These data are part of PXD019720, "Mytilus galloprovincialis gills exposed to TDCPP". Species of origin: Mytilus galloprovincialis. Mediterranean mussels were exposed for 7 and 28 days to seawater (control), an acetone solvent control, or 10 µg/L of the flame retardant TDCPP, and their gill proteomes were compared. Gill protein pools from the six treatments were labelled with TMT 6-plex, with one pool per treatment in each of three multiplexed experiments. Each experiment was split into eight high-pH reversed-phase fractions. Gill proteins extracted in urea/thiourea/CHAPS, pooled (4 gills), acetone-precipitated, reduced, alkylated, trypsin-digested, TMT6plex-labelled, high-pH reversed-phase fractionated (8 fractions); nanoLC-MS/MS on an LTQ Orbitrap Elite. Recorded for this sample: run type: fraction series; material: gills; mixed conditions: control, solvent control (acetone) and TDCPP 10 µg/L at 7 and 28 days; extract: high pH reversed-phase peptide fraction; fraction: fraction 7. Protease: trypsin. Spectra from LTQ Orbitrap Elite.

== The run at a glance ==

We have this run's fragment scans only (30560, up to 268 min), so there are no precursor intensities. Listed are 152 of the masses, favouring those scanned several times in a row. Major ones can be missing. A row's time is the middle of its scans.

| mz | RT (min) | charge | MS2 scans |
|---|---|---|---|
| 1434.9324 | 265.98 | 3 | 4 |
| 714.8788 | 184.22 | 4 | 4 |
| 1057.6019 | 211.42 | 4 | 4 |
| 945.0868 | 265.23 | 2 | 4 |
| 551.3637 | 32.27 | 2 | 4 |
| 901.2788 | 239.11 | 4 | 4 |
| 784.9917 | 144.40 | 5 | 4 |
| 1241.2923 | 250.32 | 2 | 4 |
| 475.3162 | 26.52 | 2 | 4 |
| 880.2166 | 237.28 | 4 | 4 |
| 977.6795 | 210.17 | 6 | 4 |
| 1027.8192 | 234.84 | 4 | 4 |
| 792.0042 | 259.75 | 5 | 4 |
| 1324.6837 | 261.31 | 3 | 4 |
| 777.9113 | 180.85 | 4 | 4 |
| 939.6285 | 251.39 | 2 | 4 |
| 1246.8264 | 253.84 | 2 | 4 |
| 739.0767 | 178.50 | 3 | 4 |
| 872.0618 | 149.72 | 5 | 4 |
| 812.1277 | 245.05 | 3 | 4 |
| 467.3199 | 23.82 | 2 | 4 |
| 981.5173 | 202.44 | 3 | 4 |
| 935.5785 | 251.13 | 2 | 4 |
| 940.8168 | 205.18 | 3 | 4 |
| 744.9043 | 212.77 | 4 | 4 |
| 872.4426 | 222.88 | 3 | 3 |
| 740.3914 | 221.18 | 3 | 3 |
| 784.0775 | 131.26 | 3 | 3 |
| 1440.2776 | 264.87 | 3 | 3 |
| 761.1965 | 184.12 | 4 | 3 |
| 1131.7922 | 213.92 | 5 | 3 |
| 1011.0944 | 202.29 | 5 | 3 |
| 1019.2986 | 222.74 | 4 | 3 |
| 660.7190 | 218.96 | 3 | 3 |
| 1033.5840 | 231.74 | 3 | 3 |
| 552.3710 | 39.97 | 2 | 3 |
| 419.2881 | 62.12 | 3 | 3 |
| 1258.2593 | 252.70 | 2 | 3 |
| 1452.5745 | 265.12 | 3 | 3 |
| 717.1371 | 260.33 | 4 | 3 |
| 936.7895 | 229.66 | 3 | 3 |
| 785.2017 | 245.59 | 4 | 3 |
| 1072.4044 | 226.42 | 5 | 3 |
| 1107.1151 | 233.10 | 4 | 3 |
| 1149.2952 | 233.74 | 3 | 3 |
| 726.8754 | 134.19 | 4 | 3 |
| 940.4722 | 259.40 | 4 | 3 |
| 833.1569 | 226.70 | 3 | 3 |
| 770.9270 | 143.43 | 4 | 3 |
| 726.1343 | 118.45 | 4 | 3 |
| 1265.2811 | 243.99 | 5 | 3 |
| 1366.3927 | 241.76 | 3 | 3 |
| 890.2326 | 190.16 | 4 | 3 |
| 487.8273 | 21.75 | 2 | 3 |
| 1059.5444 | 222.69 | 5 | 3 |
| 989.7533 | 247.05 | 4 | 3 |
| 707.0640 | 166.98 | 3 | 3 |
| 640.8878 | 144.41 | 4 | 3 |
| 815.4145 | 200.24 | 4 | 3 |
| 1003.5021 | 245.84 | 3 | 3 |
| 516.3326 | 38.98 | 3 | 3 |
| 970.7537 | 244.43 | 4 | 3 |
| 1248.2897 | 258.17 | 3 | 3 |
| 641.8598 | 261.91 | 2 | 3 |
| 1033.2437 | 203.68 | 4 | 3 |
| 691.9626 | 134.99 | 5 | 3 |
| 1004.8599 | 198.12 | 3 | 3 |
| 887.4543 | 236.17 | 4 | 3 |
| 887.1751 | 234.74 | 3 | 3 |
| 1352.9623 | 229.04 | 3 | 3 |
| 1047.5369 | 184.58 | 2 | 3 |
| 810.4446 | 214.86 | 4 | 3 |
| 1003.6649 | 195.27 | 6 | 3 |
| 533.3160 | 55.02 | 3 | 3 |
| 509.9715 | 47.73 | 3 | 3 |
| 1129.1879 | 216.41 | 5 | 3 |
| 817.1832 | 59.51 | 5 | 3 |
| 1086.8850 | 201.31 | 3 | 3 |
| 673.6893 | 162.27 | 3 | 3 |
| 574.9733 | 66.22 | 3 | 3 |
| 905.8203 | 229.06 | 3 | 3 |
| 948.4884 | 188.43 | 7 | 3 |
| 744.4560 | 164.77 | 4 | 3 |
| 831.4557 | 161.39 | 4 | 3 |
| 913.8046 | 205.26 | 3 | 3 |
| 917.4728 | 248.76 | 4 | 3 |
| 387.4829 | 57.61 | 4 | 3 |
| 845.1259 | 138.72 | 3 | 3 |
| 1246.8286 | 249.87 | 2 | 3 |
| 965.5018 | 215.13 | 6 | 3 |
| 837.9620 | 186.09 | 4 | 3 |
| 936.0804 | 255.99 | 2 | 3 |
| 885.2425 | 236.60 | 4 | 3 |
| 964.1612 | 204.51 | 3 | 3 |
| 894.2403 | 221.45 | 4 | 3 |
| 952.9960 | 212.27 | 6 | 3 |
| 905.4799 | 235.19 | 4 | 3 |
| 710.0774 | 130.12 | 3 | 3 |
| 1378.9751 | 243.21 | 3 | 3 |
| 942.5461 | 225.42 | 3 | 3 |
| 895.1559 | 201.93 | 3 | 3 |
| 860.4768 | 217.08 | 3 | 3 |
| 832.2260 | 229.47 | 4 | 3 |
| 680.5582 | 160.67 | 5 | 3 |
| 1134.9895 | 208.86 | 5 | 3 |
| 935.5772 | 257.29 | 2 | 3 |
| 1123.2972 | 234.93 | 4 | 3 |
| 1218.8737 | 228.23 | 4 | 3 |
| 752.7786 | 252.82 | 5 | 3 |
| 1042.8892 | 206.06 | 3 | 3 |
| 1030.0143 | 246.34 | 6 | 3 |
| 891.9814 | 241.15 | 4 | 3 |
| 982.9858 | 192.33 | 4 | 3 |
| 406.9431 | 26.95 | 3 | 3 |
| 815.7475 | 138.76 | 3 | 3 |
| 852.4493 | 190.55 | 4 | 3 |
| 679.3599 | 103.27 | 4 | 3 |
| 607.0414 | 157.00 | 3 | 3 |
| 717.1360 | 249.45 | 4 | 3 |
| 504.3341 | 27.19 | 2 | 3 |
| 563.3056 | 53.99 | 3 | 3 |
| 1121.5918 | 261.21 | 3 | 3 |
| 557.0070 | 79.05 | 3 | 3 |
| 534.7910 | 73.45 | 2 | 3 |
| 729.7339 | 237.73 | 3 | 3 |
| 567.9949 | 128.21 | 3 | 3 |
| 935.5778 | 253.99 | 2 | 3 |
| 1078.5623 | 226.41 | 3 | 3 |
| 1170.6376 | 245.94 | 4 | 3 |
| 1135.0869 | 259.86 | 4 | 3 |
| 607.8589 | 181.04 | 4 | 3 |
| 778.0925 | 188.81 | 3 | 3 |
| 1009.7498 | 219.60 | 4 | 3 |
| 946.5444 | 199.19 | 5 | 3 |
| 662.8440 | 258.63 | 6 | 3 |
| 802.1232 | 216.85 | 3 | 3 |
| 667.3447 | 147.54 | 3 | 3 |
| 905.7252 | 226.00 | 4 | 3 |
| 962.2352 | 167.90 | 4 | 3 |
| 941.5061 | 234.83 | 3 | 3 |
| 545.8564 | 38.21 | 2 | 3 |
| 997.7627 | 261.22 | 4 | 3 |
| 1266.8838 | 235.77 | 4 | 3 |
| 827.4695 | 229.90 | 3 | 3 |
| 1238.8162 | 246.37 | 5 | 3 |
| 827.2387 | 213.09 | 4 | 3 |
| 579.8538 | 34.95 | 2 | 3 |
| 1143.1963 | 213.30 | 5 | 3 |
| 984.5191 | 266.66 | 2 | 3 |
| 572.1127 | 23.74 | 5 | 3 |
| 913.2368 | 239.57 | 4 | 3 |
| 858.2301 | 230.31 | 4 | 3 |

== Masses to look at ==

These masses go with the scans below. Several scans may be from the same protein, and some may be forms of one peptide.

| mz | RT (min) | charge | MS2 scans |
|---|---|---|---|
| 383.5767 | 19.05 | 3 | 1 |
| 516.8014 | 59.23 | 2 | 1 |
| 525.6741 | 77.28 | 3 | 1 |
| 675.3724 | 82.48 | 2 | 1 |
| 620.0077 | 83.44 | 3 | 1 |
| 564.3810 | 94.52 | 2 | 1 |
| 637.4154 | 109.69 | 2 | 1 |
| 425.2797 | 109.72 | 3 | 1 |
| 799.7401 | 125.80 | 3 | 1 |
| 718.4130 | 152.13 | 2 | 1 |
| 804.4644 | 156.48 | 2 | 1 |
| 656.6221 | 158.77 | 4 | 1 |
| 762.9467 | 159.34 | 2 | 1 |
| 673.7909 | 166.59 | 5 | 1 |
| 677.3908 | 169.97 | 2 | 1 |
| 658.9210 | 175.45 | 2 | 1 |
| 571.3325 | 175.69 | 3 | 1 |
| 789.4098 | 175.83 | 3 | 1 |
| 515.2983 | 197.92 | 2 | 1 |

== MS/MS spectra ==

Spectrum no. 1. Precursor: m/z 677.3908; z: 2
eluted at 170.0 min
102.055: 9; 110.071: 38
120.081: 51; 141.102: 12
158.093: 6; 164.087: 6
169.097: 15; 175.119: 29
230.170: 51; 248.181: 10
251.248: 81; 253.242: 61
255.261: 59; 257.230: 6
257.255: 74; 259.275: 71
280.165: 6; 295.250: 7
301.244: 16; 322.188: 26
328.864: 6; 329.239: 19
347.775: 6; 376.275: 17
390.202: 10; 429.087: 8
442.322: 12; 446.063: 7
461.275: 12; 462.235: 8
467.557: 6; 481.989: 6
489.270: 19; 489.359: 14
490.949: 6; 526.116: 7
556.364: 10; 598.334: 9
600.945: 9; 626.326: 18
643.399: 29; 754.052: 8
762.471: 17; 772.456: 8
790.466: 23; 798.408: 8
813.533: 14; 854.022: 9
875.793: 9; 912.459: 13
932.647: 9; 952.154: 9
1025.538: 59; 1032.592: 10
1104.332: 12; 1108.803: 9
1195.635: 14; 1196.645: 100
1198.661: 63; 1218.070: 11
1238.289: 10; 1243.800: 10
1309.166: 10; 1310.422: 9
Annotated peaks:
102.055  imm E
120.081  imm F
158.093  y1-NH3
175.119  y1
230.170  whole tag
301.244  a1
322.188  y2
329.239  b1
390.202  internal FLE
442.322  b2
462.235  internal INSF
556.364  b3
643.399  b4
762.471  a5
772.456  b5-H2O
790.466  b5
798.408  y6
912.459  y7
1025.538  y8
1032.592  b7
Match: (+229.16)-VINSFLEFR
How sure: high
Source protein: N-acyl-aliphatic-L-amino acid amidohydrolase (MGAL_10B072487, A0A8B6CSM8)

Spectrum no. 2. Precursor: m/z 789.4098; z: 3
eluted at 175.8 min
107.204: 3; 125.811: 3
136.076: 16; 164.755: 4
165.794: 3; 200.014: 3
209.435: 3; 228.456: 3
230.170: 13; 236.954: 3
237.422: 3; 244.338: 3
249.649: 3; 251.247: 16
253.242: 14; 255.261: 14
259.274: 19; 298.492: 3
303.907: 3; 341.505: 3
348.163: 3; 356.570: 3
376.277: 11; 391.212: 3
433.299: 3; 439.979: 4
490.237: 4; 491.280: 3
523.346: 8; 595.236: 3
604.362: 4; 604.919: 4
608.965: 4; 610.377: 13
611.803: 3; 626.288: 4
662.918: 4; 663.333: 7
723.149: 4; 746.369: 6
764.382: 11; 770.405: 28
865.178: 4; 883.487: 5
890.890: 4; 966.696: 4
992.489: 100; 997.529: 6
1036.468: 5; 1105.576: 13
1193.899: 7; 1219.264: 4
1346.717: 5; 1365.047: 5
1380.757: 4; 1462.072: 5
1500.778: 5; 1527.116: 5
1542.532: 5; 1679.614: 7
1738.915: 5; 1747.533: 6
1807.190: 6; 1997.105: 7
Annotated peaks:
136.076  imm Y
230.170  whole tag
376.277  y1
523.346  y2
610.377  y3
663.333  b4
746.369  b5-H2O
764.382  b5
770.405  y4
883.487  y5
992.489  b7
997.529  y6
1105.576  b8
Match: (+229.16)-VC(+57.02)SSTLDIYTNIC(+57.02)SFK(+229.16)
How sure: high
Source protein: Fibrillin 1 (MGAL_10B036187, A0A8B6GUZ8)

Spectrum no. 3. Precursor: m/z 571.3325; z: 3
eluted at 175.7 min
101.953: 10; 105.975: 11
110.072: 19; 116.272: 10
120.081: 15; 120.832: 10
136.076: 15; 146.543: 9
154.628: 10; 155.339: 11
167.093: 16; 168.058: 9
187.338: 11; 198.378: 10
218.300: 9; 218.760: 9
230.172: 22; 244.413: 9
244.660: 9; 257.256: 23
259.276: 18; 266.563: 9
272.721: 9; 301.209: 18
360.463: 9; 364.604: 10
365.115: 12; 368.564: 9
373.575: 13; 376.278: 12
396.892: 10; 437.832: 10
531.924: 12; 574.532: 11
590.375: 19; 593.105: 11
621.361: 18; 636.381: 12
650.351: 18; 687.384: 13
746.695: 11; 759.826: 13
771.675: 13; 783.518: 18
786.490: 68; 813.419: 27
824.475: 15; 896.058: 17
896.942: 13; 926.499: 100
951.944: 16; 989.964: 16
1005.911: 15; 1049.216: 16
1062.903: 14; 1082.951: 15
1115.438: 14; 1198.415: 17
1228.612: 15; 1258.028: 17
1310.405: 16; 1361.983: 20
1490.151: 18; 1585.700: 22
Annotated peaks:
136.076  imm Y
230.172  whole tag
301.209  b1
376.278  y1
590.375  y3
650.351  b3
786.490  y5
813.419  b4
926.499  b5
Match: (+229.16)-AWYYIPVDVK(+229.16)
How sure: high
Source protein: NADH dehydrogenase [ubiquinone] 1 beta subcomplex subunit 5, mitochondrial (MGAL_10B048669, A0A8B6CFT9)

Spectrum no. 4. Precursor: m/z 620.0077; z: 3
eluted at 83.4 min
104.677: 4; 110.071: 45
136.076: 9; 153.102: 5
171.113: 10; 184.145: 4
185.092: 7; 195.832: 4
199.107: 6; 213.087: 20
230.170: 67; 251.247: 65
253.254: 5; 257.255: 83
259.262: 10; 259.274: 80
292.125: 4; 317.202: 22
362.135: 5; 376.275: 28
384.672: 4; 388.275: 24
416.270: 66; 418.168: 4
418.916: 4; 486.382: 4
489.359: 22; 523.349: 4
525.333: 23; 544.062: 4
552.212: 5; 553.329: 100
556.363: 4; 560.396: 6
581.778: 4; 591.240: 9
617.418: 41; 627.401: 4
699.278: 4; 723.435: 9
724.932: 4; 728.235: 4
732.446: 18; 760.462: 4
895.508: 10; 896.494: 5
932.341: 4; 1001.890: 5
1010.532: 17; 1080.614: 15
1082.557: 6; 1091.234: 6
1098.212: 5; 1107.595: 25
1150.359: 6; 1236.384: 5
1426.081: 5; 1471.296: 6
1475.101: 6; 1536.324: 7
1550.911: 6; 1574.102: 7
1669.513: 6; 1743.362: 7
Annotated peaks:
110.071  imm H
136.076  imm Y
171.113  internal PT-CO
185.092  internal PD-CO
199.107  internal PT
213.087  internal PD
230.170  whole tag
317.202  b1
376.275  y1
388.275  a2
416.270  b2
489.359  y2
525.333  a3
553.329  b3
560.396  y3
617.418  y4
732.446  y5
895.508  y6
1010.532  y7
1107.595  y8
Match: (+229.16)-SVHPTPDYDGAIK(+229.16)
How sure: high
Source protein: N-acyl-aliphatic-L-amino acid amidohydrolase (MGAL_10B072487, A0A8B6CSM8)

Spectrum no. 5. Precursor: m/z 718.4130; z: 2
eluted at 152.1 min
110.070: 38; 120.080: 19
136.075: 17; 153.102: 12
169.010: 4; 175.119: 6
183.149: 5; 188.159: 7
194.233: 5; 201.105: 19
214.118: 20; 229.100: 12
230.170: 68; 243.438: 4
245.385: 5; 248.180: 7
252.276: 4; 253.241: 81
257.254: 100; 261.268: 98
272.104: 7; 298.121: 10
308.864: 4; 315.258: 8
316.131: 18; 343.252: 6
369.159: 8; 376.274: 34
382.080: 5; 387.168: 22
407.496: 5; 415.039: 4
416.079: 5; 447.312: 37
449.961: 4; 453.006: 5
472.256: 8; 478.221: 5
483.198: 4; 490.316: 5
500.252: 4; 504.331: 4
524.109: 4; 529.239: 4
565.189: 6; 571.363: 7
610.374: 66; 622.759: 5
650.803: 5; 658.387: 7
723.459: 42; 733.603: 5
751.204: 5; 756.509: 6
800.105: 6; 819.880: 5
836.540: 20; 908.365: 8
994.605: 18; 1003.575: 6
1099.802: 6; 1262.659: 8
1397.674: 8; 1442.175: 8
Annotated peaks:
136.075  imm Y
214.118  b2
230.170  whole tag
298.121  internal PMS-H2O
316.131  internal PMS
376.274  y1
387.168  internal PMSA
447.312  y2
500.252  internal PMSAL
529.239  b5
610.374  y3
723.459  y4
836.540  y5
994.605  y7
Match: VNPMSALLYAK(+229.16)
How sure: high
Source protein: Suppressor of tumorigenicity protein 13 (MGAL_10B089954, A0A8B6DGK3)

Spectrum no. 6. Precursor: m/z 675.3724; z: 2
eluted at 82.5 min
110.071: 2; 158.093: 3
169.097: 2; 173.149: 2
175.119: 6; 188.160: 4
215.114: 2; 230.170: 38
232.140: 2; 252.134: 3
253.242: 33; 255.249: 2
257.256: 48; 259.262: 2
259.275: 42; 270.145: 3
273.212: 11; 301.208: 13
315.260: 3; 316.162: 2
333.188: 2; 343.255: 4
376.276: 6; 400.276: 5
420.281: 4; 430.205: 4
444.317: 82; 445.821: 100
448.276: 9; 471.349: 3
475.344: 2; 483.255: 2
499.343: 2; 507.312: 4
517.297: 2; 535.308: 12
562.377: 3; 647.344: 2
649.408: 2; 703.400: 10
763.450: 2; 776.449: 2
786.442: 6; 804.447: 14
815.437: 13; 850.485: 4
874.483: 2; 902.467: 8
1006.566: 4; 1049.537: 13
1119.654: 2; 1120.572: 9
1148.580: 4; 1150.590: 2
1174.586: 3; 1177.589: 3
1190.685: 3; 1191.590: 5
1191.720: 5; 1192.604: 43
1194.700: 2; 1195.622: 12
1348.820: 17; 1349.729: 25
Annotated peaks:
158.093  y1-NH3
175.119  y1
215.114  y2-NH3
230.170  whole tag
232.140  y2
252.134  internal PAT-H2O
270.145  internal PAT
273.212  a1
301.208  b1
316.162  y3-NH3
333.188  y3
420.281  a2
430.205  y4-NH3
448.276  b2
483.255  internal PATVN
507.312  a3
517.297  b3-H2O
535.308  b3
647.344  y6
703.400  b5
776.449  a6
786.442  b6-H2O
804.447  b6
815.437  y8
902.467  y9
1049.537  y10
1349.729  parent
Match: (+229.16)-AFSPATVNTGR
How sure: high
Source protein: Protein transport protein SEC61 subunit alpha (MGAL_10B021873, A0A8B6CQ13)
Apparently also in the isolation window: (+229.16)-LGVSNSSVK(+229.16) (2+), giving y1 376.276, b2 400.276, y2 475.344, b3 499.343, y3 562.377, y4 649.408, y5 763.450, y6 850.485, b7 874.483

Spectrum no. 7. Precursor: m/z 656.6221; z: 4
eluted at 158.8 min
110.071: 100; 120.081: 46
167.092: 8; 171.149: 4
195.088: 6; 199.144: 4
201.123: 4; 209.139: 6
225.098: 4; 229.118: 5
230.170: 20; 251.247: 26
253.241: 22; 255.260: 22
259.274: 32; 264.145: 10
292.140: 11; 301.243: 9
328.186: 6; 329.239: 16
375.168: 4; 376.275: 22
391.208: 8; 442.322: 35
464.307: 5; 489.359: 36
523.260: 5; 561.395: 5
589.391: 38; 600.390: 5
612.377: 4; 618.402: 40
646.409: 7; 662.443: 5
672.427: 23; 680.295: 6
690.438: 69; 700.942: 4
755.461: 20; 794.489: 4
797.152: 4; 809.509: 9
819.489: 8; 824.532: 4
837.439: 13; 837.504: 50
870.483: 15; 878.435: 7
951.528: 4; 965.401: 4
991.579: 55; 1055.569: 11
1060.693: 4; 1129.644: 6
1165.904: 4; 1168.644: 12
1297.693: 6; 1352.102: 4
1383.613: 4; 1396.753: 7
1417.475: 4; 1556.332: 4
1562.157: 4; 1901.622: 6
Annotated peaks:
110.071  imm H
120.081  imm F
167.092  internal GH-CO
171.149  internal VV-CO
195.088  internal GH
199.144  internal VV
201.123  internal VE-CO
229.118  internal VE
230.170  whole tag
292.140  internal PGH
301.243  a1
328.186  internal VVE
329.239  b1
376.275  y1
391.208  internal PGHV
442.322  b2
489.359  y2
561.395  a3
589.391  b3
600.390  y3-H2O
618.402  y3
662.443  a4
672.427  b4-H2O
690.438  b4
755.461  y4
809.509  a5
819.489  b5-H2O
837.504  b5
870.483  y5
991.579  b7
1055.569  y7
1168.644  y8
1297.693  y9
1396.753  y10
Match: (+229.16)-VIFTFPGHVVELGQDHELK(+229.16)
How sure: high
Source protein: Fibrillin 1 (MGAL_10B036187, A0A8B6GUZ8)

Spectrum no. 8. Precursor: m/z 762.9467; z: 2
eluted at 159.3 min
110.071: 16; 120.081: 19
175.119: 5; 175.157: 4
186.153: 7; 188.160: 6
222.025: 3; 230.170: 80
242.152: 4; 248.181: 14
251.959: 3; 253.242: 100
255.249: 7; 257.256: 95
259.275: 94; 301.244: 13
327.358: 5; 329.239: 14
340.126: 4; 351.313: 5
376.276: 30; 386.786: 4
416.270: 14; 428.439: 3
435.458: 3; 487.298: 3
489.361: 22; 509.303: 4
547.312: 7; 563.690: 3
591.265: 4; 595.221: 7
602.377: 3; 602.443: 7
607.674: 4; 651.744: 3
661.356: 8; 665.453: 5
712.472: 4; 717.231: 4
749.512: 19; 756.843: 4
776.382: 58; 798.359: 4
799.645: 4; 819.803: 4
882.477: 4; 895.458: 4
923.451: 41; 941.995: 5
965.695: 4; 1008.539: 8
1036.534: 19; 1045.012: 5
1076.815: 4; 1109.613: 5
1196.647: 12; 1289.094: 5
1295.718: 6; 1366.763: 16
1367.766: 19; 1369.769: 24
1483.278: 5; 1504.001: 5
Annotated peaks:
120.081  imm F
230.170  whole tag
301.244  a1
329.239  b1
376.276  y1
416.270  b2
489.361  y2
547.312  b3
602.443  y3
661.356  b4
749.512  y4
776.382  b5
895.458  a6
923.451  b6
1008.539  a7
1036.534  b7
1109.613  y7
1196.647  y8
Match: (+229.16)-VSMNDFIIK(+229.16)
How sure: high
Source protein: Dihydrolipoamide acetyltransferase component of pyruvate dehydrogenase complex (MGAL_10B026532, A0A8B6D484)

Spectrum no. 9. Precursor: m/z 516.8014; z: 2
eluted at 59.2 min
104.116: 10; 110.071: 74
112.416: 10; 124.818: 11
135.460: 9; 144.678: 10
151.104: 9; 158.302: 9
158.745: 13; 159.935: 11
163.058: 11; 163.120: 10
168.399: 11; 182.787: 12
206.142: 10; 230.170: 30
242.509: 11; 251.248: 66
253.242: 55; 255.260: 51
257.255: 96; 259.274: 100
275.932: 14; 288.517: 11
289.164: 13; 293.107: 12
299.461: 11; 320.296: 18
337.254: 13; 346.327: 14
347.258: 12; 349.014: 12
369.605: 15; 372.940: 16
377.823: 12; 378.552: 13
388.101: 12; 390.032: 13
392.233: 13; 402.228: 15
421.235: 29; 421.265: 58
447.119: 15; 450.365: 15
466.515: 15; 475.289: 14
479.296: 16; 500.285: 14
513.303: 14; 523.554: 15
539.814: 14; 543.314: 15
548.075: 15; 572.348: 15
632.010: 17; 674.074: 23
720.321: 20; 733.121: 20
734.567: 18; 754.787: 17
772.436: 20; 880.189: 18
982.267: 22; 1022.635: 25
Annotated peaks: nothing assigned
Match: no confident match

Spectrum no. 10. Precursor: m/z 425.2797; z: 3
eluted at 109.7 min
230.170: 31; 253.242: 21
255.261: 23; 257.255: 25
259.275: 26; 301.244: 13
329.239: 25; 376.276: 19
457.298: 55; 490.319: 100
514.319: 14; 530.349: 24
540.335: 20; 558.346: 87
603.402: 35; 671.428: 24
Annotated peaks:
230.170  whole tag
301.244  a1
329.239  b1
376.276  y1
457.298  b2
490.319  y2
530.349  a3
540.335  b3-H2O
558.346  b3
603.402  y3
671.428  b4
Match: (+229.16)-VQTLINK(+229.16)
How sure: high
Source protein: Suppressor of tumorigenicity protein 13 (MGAL_10B089954, A0A8B6DGK3)

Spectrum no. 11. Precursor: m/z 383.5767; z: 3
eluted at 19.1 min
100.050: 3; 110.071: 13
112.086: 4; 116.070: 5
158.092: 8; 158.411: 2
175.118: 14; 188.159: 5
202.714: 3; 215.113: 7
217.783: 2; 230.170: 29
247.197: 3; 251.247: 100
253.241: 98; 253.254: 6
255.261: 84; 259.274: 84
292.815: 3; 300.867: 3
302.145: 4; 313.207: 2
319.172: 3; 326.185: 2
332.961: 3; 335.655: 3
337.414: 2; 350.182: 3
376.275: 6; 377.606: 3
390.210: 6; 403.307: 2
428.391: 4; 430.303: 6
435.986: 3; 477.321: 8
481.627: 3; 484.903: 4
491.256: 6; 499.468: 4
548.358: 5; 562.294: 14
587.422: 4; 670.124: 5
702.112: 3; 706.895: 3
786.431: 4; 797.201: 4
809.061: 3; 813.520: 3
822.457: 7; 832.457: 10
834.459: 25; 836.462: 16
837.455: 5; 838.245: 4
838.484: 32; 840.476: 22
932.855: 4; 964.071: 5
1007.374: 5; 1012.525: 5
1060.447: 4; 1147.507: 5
Annotated peaks:
112.086  imm R-NH3
158.092  y1-NH3
175.118  y1
215.113  y2-NH3
230.170  whole tag
302.145  y3-NH3
319.172  y3
390.210  y4
491.256  y5
562.294  y6
587.422  b1
813.520  b4-NH3
Match: (+229.16)-K(+229.16)ATASGR
How sure: fairly high
Source protein: Testicular haploid expressed gene protein-like (MGAL_10B066019, A0A8B6EDU5)

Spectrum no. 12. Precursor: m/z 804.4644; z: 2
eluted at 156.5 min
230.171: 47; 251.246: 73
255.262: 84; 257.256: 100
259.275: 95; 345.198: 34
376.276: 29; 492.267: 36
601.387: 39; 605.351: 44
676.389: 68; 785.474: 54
Annotated peaks:
230.171  whole tag
345.198  b1
376.276  y1
492.267  b2
601.387  y3
605.351  b3
676.389  b4
785.474  y5
Match: (+229.16)-DFLAFPSPQK(+229.16)
How sure: high
Source protein: Ran GTPase-activating protein 1 (MGAL_10B027878, A0A8B6EDH4)

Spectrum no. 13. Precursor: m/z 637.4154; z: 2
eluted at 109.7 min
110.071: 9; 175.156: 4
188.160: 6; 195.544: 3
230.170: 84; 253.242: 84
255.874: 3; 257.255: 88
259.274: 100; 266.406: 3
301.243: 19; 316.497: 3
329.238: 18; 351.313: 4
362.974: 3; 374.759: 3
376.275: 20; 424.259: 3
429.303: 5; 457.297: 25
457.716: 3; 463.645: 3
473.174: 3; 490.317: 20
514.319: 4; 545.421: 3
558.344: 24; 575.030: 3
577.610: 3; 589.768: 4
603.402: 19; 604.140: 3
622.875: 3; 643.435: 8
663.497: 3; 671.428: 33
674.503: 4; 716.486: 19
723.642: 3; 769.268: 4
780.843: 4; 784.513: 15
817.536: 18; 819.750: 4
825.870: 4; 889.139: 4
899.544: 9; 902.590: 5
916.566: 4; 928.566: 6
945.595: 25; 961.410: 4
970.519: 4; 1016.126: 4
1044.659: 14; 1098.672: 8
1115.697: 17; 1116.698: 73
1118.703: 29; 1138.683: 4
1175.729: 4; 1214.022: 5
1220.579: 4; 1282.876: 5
Same neutral mass as scan 10, at another charge and at about the same time. The peaks in common include scan 10's b1, b2, b3, b4, y1, y2 and y3.
Annotated peaks:
230.170  whole tag
301.243  a1
329.238  b1
376.275  y1
429.303  a2
457.297  b2
490.317  y2
558.344  b3
603.402  y3
643.435  a4
671.428  b4
716.486  y4
784.513  b5
817.536  y5
928.566  y6-NH3
945.595  y6
Match: (+229.16)-VQTLINK(+229.16)
How sure: high
Source protein: Suppressor of tumorigenicity protein 13 (MGAL_10B089954, A0A8B6DGK3)

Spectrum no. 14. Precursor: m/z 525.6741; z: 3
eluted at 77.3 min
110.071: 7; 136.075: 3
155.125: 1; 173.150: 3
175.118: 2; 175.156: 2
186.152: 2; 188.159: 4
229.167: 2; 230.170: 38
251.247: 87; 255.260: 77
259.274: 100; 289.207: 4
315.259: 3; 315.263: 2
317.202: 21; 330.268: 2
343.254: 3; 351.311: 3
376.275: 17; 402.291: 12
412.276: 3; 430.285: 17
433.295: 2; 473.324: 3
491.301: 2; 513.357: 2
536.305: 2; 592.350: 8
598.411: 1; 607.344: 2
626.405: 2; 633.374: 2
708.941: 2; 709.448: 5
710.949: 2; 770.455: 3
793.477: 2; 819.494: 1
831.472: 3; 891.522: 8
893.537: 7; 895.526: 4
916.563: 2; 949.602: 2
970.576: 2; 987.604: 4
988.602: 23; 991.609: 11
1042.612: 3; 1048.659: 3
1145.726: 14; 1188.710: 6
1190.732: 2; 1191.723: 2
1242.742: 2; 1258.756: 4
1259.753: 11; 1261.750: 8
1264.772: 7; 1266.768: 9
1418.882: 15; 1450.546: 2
Annotated peaks:
230.170  whole tag
289.207  a1
317.202  b1
376.275  y1
402.291  a2
412.276  b2-H2O
430.285  b2
491.301  y2
592.350  y3
598.411  a4
626.405  b4
949.602  y4
1145.726  y6
Match: (+229.16)-SIPVK(+229.16)TDK(+229.16)
How sure: high
Source protein: Fibrillin 1 (MGAL_10B036187, A0A8B6GUZ8)

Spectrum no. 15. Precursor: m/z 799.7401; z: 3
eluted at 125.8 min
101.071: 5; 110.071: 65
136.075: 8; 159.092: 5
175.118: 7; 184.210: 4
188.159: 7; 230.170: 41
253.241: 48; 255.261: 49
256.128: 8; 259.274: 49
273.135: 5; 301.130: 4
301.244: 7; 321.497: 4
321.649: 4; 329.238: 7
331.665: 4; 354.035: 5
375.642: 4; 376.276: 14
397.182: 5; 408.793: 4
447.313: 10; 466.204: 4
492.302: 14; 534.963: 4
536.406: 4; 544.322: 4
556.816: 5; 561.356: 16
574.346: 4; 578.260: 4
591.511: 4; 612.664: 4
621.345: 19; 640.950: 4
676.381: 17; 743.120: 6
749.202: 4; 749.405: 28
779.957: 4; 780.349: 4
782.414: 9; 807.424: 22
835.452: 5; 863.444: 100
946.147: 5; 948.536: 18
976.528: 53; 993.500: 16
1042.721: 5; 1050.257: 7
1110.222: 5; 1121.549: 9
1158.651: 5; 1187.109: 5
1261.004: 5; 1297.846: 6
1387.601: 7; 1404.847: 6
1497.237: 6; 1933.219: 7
Annotated peaks:
101.071  imm Q
110.071  imm H
136.075  imm Y
159.092  imm W
230.170  whole tag
273.135  internal HY-CO
301.130  internal HY
301.244  a1
329.238  b1
376.276  y1
447.313  y2
492.302  b2
561.356  y3
621.345  b3
676.381  y4
749.405  b4
807.424  y5
835.452  a5
863.444  b5
948.536  a6
976.528  b6
993.500  y6
Match: (+229.16)-VYEQNLHYQWMDNAK(+229.16)
How sure: high
Source protein: NADH dehydrogenase [ubiquinone] 1 beta subcomplex subunit 5, mitochondrial (MGAL_10B048669, A0A8B6CFT9)

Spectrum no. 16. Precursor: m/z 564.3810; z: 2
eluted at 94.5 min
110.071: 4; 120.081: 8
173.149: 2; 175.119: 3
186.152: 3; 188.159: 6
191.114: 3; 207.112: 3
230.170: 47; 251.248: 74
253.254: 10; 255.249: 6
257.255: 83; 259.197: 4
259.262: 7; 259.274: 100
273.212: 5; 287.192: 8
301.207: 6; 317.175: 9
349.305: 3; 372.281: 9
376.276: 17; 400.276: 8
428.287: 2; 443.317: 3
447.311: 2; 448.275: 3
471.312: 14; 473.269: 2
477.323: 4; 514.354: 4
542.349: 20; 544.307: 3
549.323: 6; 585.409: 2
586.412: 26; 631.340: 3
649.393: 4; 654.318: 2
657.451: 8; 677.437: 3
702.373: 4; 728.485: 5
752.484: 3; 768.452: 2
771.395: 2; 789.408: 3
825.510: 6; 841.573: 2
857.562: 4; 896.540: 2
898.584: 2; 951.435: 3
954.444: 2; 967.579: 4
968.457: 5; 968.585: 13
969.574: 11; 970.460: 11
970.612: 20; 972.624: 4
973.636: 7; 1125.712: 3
Annotated peaks:
230.170  whole tag
259.197  a1
287.192  b1
372.281  a2
376.276  y1
400.276  b2
443.317  a3
471.312  b3
514.354  a4
542.349  b4
586.412  y3
657.451  y4
728.485  y5
752.484  b6
841.573  y6
Match: (+229.16)-GLAAPIK(+229.16)
How sure: high
Source protein: Ankyrin repeat domain-containing protein 40 (MGAL_10B088505, A0A8B6DCT4)

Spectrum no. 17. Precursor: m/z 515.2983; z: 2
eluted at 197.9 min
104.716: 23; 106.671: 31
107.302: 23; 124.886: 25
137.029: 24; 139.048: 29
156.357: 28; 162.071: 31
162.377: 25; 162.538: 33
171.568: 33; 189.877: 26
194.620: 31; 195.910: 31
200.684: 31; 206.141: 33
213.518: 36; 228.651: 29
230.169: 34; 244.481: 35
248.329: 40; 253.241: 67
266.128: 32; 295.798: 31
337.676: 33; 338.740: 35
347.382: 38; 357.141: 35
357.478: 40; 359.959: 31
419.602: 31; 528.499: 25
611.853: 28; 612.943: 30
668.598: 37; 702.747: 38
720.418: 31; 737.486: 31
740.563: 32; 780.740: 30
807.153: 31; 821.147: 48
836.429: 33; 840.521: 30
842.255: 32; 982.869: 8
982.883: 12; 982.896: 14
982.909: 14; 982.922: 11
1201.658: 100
Annotated peaks: nothing assigned
Match: unassigned

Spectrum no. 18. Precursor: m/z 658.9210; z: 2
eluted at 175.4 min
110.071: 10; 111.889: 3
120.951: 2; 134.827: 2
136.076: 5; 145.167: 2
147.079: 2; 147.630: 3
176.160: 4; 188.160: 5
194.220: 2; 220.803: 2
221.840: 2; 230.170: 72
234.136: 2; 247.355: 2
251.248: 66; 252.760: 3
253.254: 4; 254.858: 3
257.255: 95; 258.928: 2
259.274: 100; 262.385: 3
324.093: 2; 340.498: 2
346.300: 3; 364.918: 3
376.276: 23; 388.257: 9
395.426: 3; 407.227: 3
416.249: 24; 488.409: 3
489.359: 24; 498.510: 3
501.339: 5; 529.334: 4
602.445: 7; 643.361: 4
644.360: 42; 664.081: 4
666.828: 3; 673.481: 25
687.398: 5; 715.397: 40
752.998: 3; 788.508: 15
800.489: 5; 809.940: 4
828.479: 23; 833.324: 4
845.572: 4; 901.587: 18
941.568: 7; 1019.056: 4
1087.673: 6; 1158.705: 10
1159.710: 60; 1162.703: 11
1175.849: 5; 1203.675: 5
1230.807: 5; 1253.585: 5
Annotated peaks:
230.170  whole tag
376.276  y1
388.257  a1
416.249  b1
489.359  y2
501.339  a2
529.334  b2
602.445  y3
644.360  b3
673.481  y4
687.398  a4
715.397  b4
788.508  y5
800.489  a5
828.479  b5
901.587  y6
941.568  b6
Match: (+229.16)-WIDAILK(+229.16)
How sure: high
Source protein: PH domain-containing protein (MGAL_10B061972, A0A8B6BZ80)

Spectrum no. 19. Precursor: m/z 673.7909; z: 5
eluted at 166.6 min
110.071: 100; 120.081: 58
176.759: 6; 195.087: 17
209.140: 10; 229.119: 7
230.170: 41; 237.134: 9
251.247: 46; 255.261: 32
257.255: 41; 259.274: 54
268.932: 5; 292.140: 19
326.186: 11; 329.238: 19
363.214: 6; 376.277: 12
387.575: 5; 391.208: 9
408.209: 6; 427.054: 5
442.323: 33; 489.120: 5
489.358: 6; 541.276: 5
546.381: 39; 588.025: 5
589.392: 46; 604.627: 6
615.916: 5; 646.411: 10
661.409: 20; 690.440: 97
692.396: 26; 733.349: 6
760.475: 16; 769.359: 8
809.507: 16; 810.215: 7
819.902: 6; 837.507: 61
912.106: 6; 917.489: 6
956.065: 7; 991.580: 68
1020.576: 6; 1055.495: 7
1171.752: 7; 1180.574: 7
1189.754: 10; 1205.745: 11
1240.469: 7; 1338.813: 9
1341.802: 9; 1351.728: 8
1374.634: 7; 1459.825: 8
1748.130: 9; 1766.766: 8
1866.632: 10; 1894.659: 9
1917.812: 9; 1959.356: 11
Relative to scan 7, the neutral mass is about 741.46 Da heavier. Recurring here: scan 7's b1, b2, b3, b4, b5, b7, y1 and y2.
Annotated peaks:
110.071  imm H
120.081  imm F
195.087  internal GH
209.140  internal HV-CO
229.119  internal VE
230.170  whole tag
237.134  internal HV
292.140  internal PGH
329.238  b1
376.277  y1
391.208  internal PGHV
442.323  b2
489.358  y2
546.381  y3
589.392  b3
615.916  y7++
661.409  y4
690.440  b4
760.475  y5
809.507  a5
837.507  b5
991.580  b7
Match: (+229.16)-VIFTFPGHVVELGQDHELK(+229.16)VDGLK(+229.16)
How sure: high
Source protein: Fibrillin 1 (MGAL_10B036187, A0A8B6GUZ8)

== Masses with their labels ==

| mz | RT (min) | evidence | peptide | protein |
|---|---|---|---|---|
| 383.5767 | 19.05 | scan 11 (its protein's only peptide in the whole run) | (+229.16)-K(+229.16)ATASGR | Testicular haploid expressed gene protein-like (A0A8B6EDU5) (rests on one peptide) |
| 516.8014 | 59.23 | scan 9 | unlabelled | - |
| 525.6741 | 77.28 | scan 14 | (+229.16)-SIPVK(+229.16)TDK(+229.16) | Fibrillin 1 (A0A8B6GUZ8) |
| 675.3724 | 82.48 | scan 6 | (+229.16)-AFSPATVNTGR | Protein transport protein SEC61 subunit alpha (A0A8B6CQ13) |
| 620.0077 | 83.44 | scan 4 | (+229.16)-SVHPTPDYDGAIK(+229.16) | N-acyl-aliphatic-L-amino acid amidohydrolase (A0A8B6CSM8) |
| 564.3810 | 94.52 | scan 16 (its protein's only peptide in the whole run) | (+229.16)-GLAAPIK(+229.16) | Ankyrin repeat domain-containing protein 40 (A0A8B6DCT4) (rests on one peptide) |
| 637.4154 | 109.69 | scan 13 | (+229.16)-VQTLINK(+229.16) | Suppressor of tumorigenicity protein 13 (A0A8B6DGK3) |
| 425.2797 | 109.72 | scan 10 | (+229.16)-VQTLINK(+229.16) | Suppressor of tumorigenicity protein 13 (A0A8B6DGK3) |
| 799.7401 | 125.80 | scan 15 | (+229.16)-VYEQNLHYQWMDNAK(+229.16) | NADH dehydrogenase [ubiquinone] 1 beta subcomplex subunit 5, mitochondrial (A0A8B6CFT9) |
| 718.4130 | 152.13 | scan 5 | VNPMSALLYAK(+229.16) | Suppressor of tumorigenicity protein 13 (A0A8B6DGK3) |
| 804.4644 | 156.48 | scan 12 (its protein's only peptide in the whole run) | (+229.16)-DFLAFPSPQK(+229.16) | Ran GTPase-activating protein 1 (A0A8B6EDH4) (rests on one peptide) |
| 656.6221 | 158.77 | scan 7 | (+229.16)-VIFTFPGHVVELGQDHELK(+229.16) | Fibrillin 1 (A0A8B6GUZ8) |
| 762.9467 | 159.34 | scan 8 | (+229.16)-VSMNDFIIK(+229.16) | Dihydrolipoamide acetyltransferase component of pyruvate dehydrogenase complex (A0A8B6D484) |
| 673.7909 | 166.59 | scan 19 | (+229.16)-VIFTFPGHVVELGQDHELK(+229.16)VDGLK(+229.16) | Fibrillin 1 (A0A8B6GUZ8) |
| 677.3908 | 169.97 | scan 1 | (+229.16)-VINSFLEFR | N-acyl-aliphatic-L-amino acid amidohydrolase (A0A8B6CSM8) |
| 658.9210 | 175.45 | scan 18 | (+229.16)-WIDAILK(+229.16) | PH domain-containing protein (A0A8B6BZ80) |
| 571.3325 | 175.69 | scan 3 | (+229.16)-AWYYIPVDVK(+229.16) | NADH dehydrogenase [ubiquinone] 1 beta subcomplex subunit 5, mitochondrial (A0A8B6CFT9) |
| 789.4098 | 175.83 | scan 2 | (+229.16)-VC(+57.02)SSTLDIYTNIC(+57.02)SFK(+229.16) | Fibrillin 1 (A0A8B6GUZ8) |
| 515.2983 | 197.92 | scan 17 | unlabelled | - |

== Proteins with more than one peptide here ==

- Scans 1 and 4: 2 peptides of N-acyl-aliphatic-L-amino acid amidohydrolase (MGAL_10B072487, A0A8B6CSM8). These scans cover residues 23-35 and 221-229 of its 405 residues.
- Scans 2, 7, 14 and 19: 4 peptides of Fibrillin 1 (MGAL_10B036187, A0A8B6GUZ8). These scans cover residues 560-583, 585-592 and 1118-1133 of its 1369 residues.
- Scans 3 and 15: 2 peptides of NADH dehydrogenase [ubiquinone] 1 beta subcomplex subunit 5, mitochondrial (MGAL_10B048669, A0A8B6CFT9). These scans cover residues 127-141 and 163-172 of its 192 residues.
- Scans 5, 10 and 13: 2 peptides of Suppressor of tumorigenicity protein 13 (MGAL_10B089954, A0A8B6DGK3). These scans cover residues 144-154 and 399-405 of its 416 residues.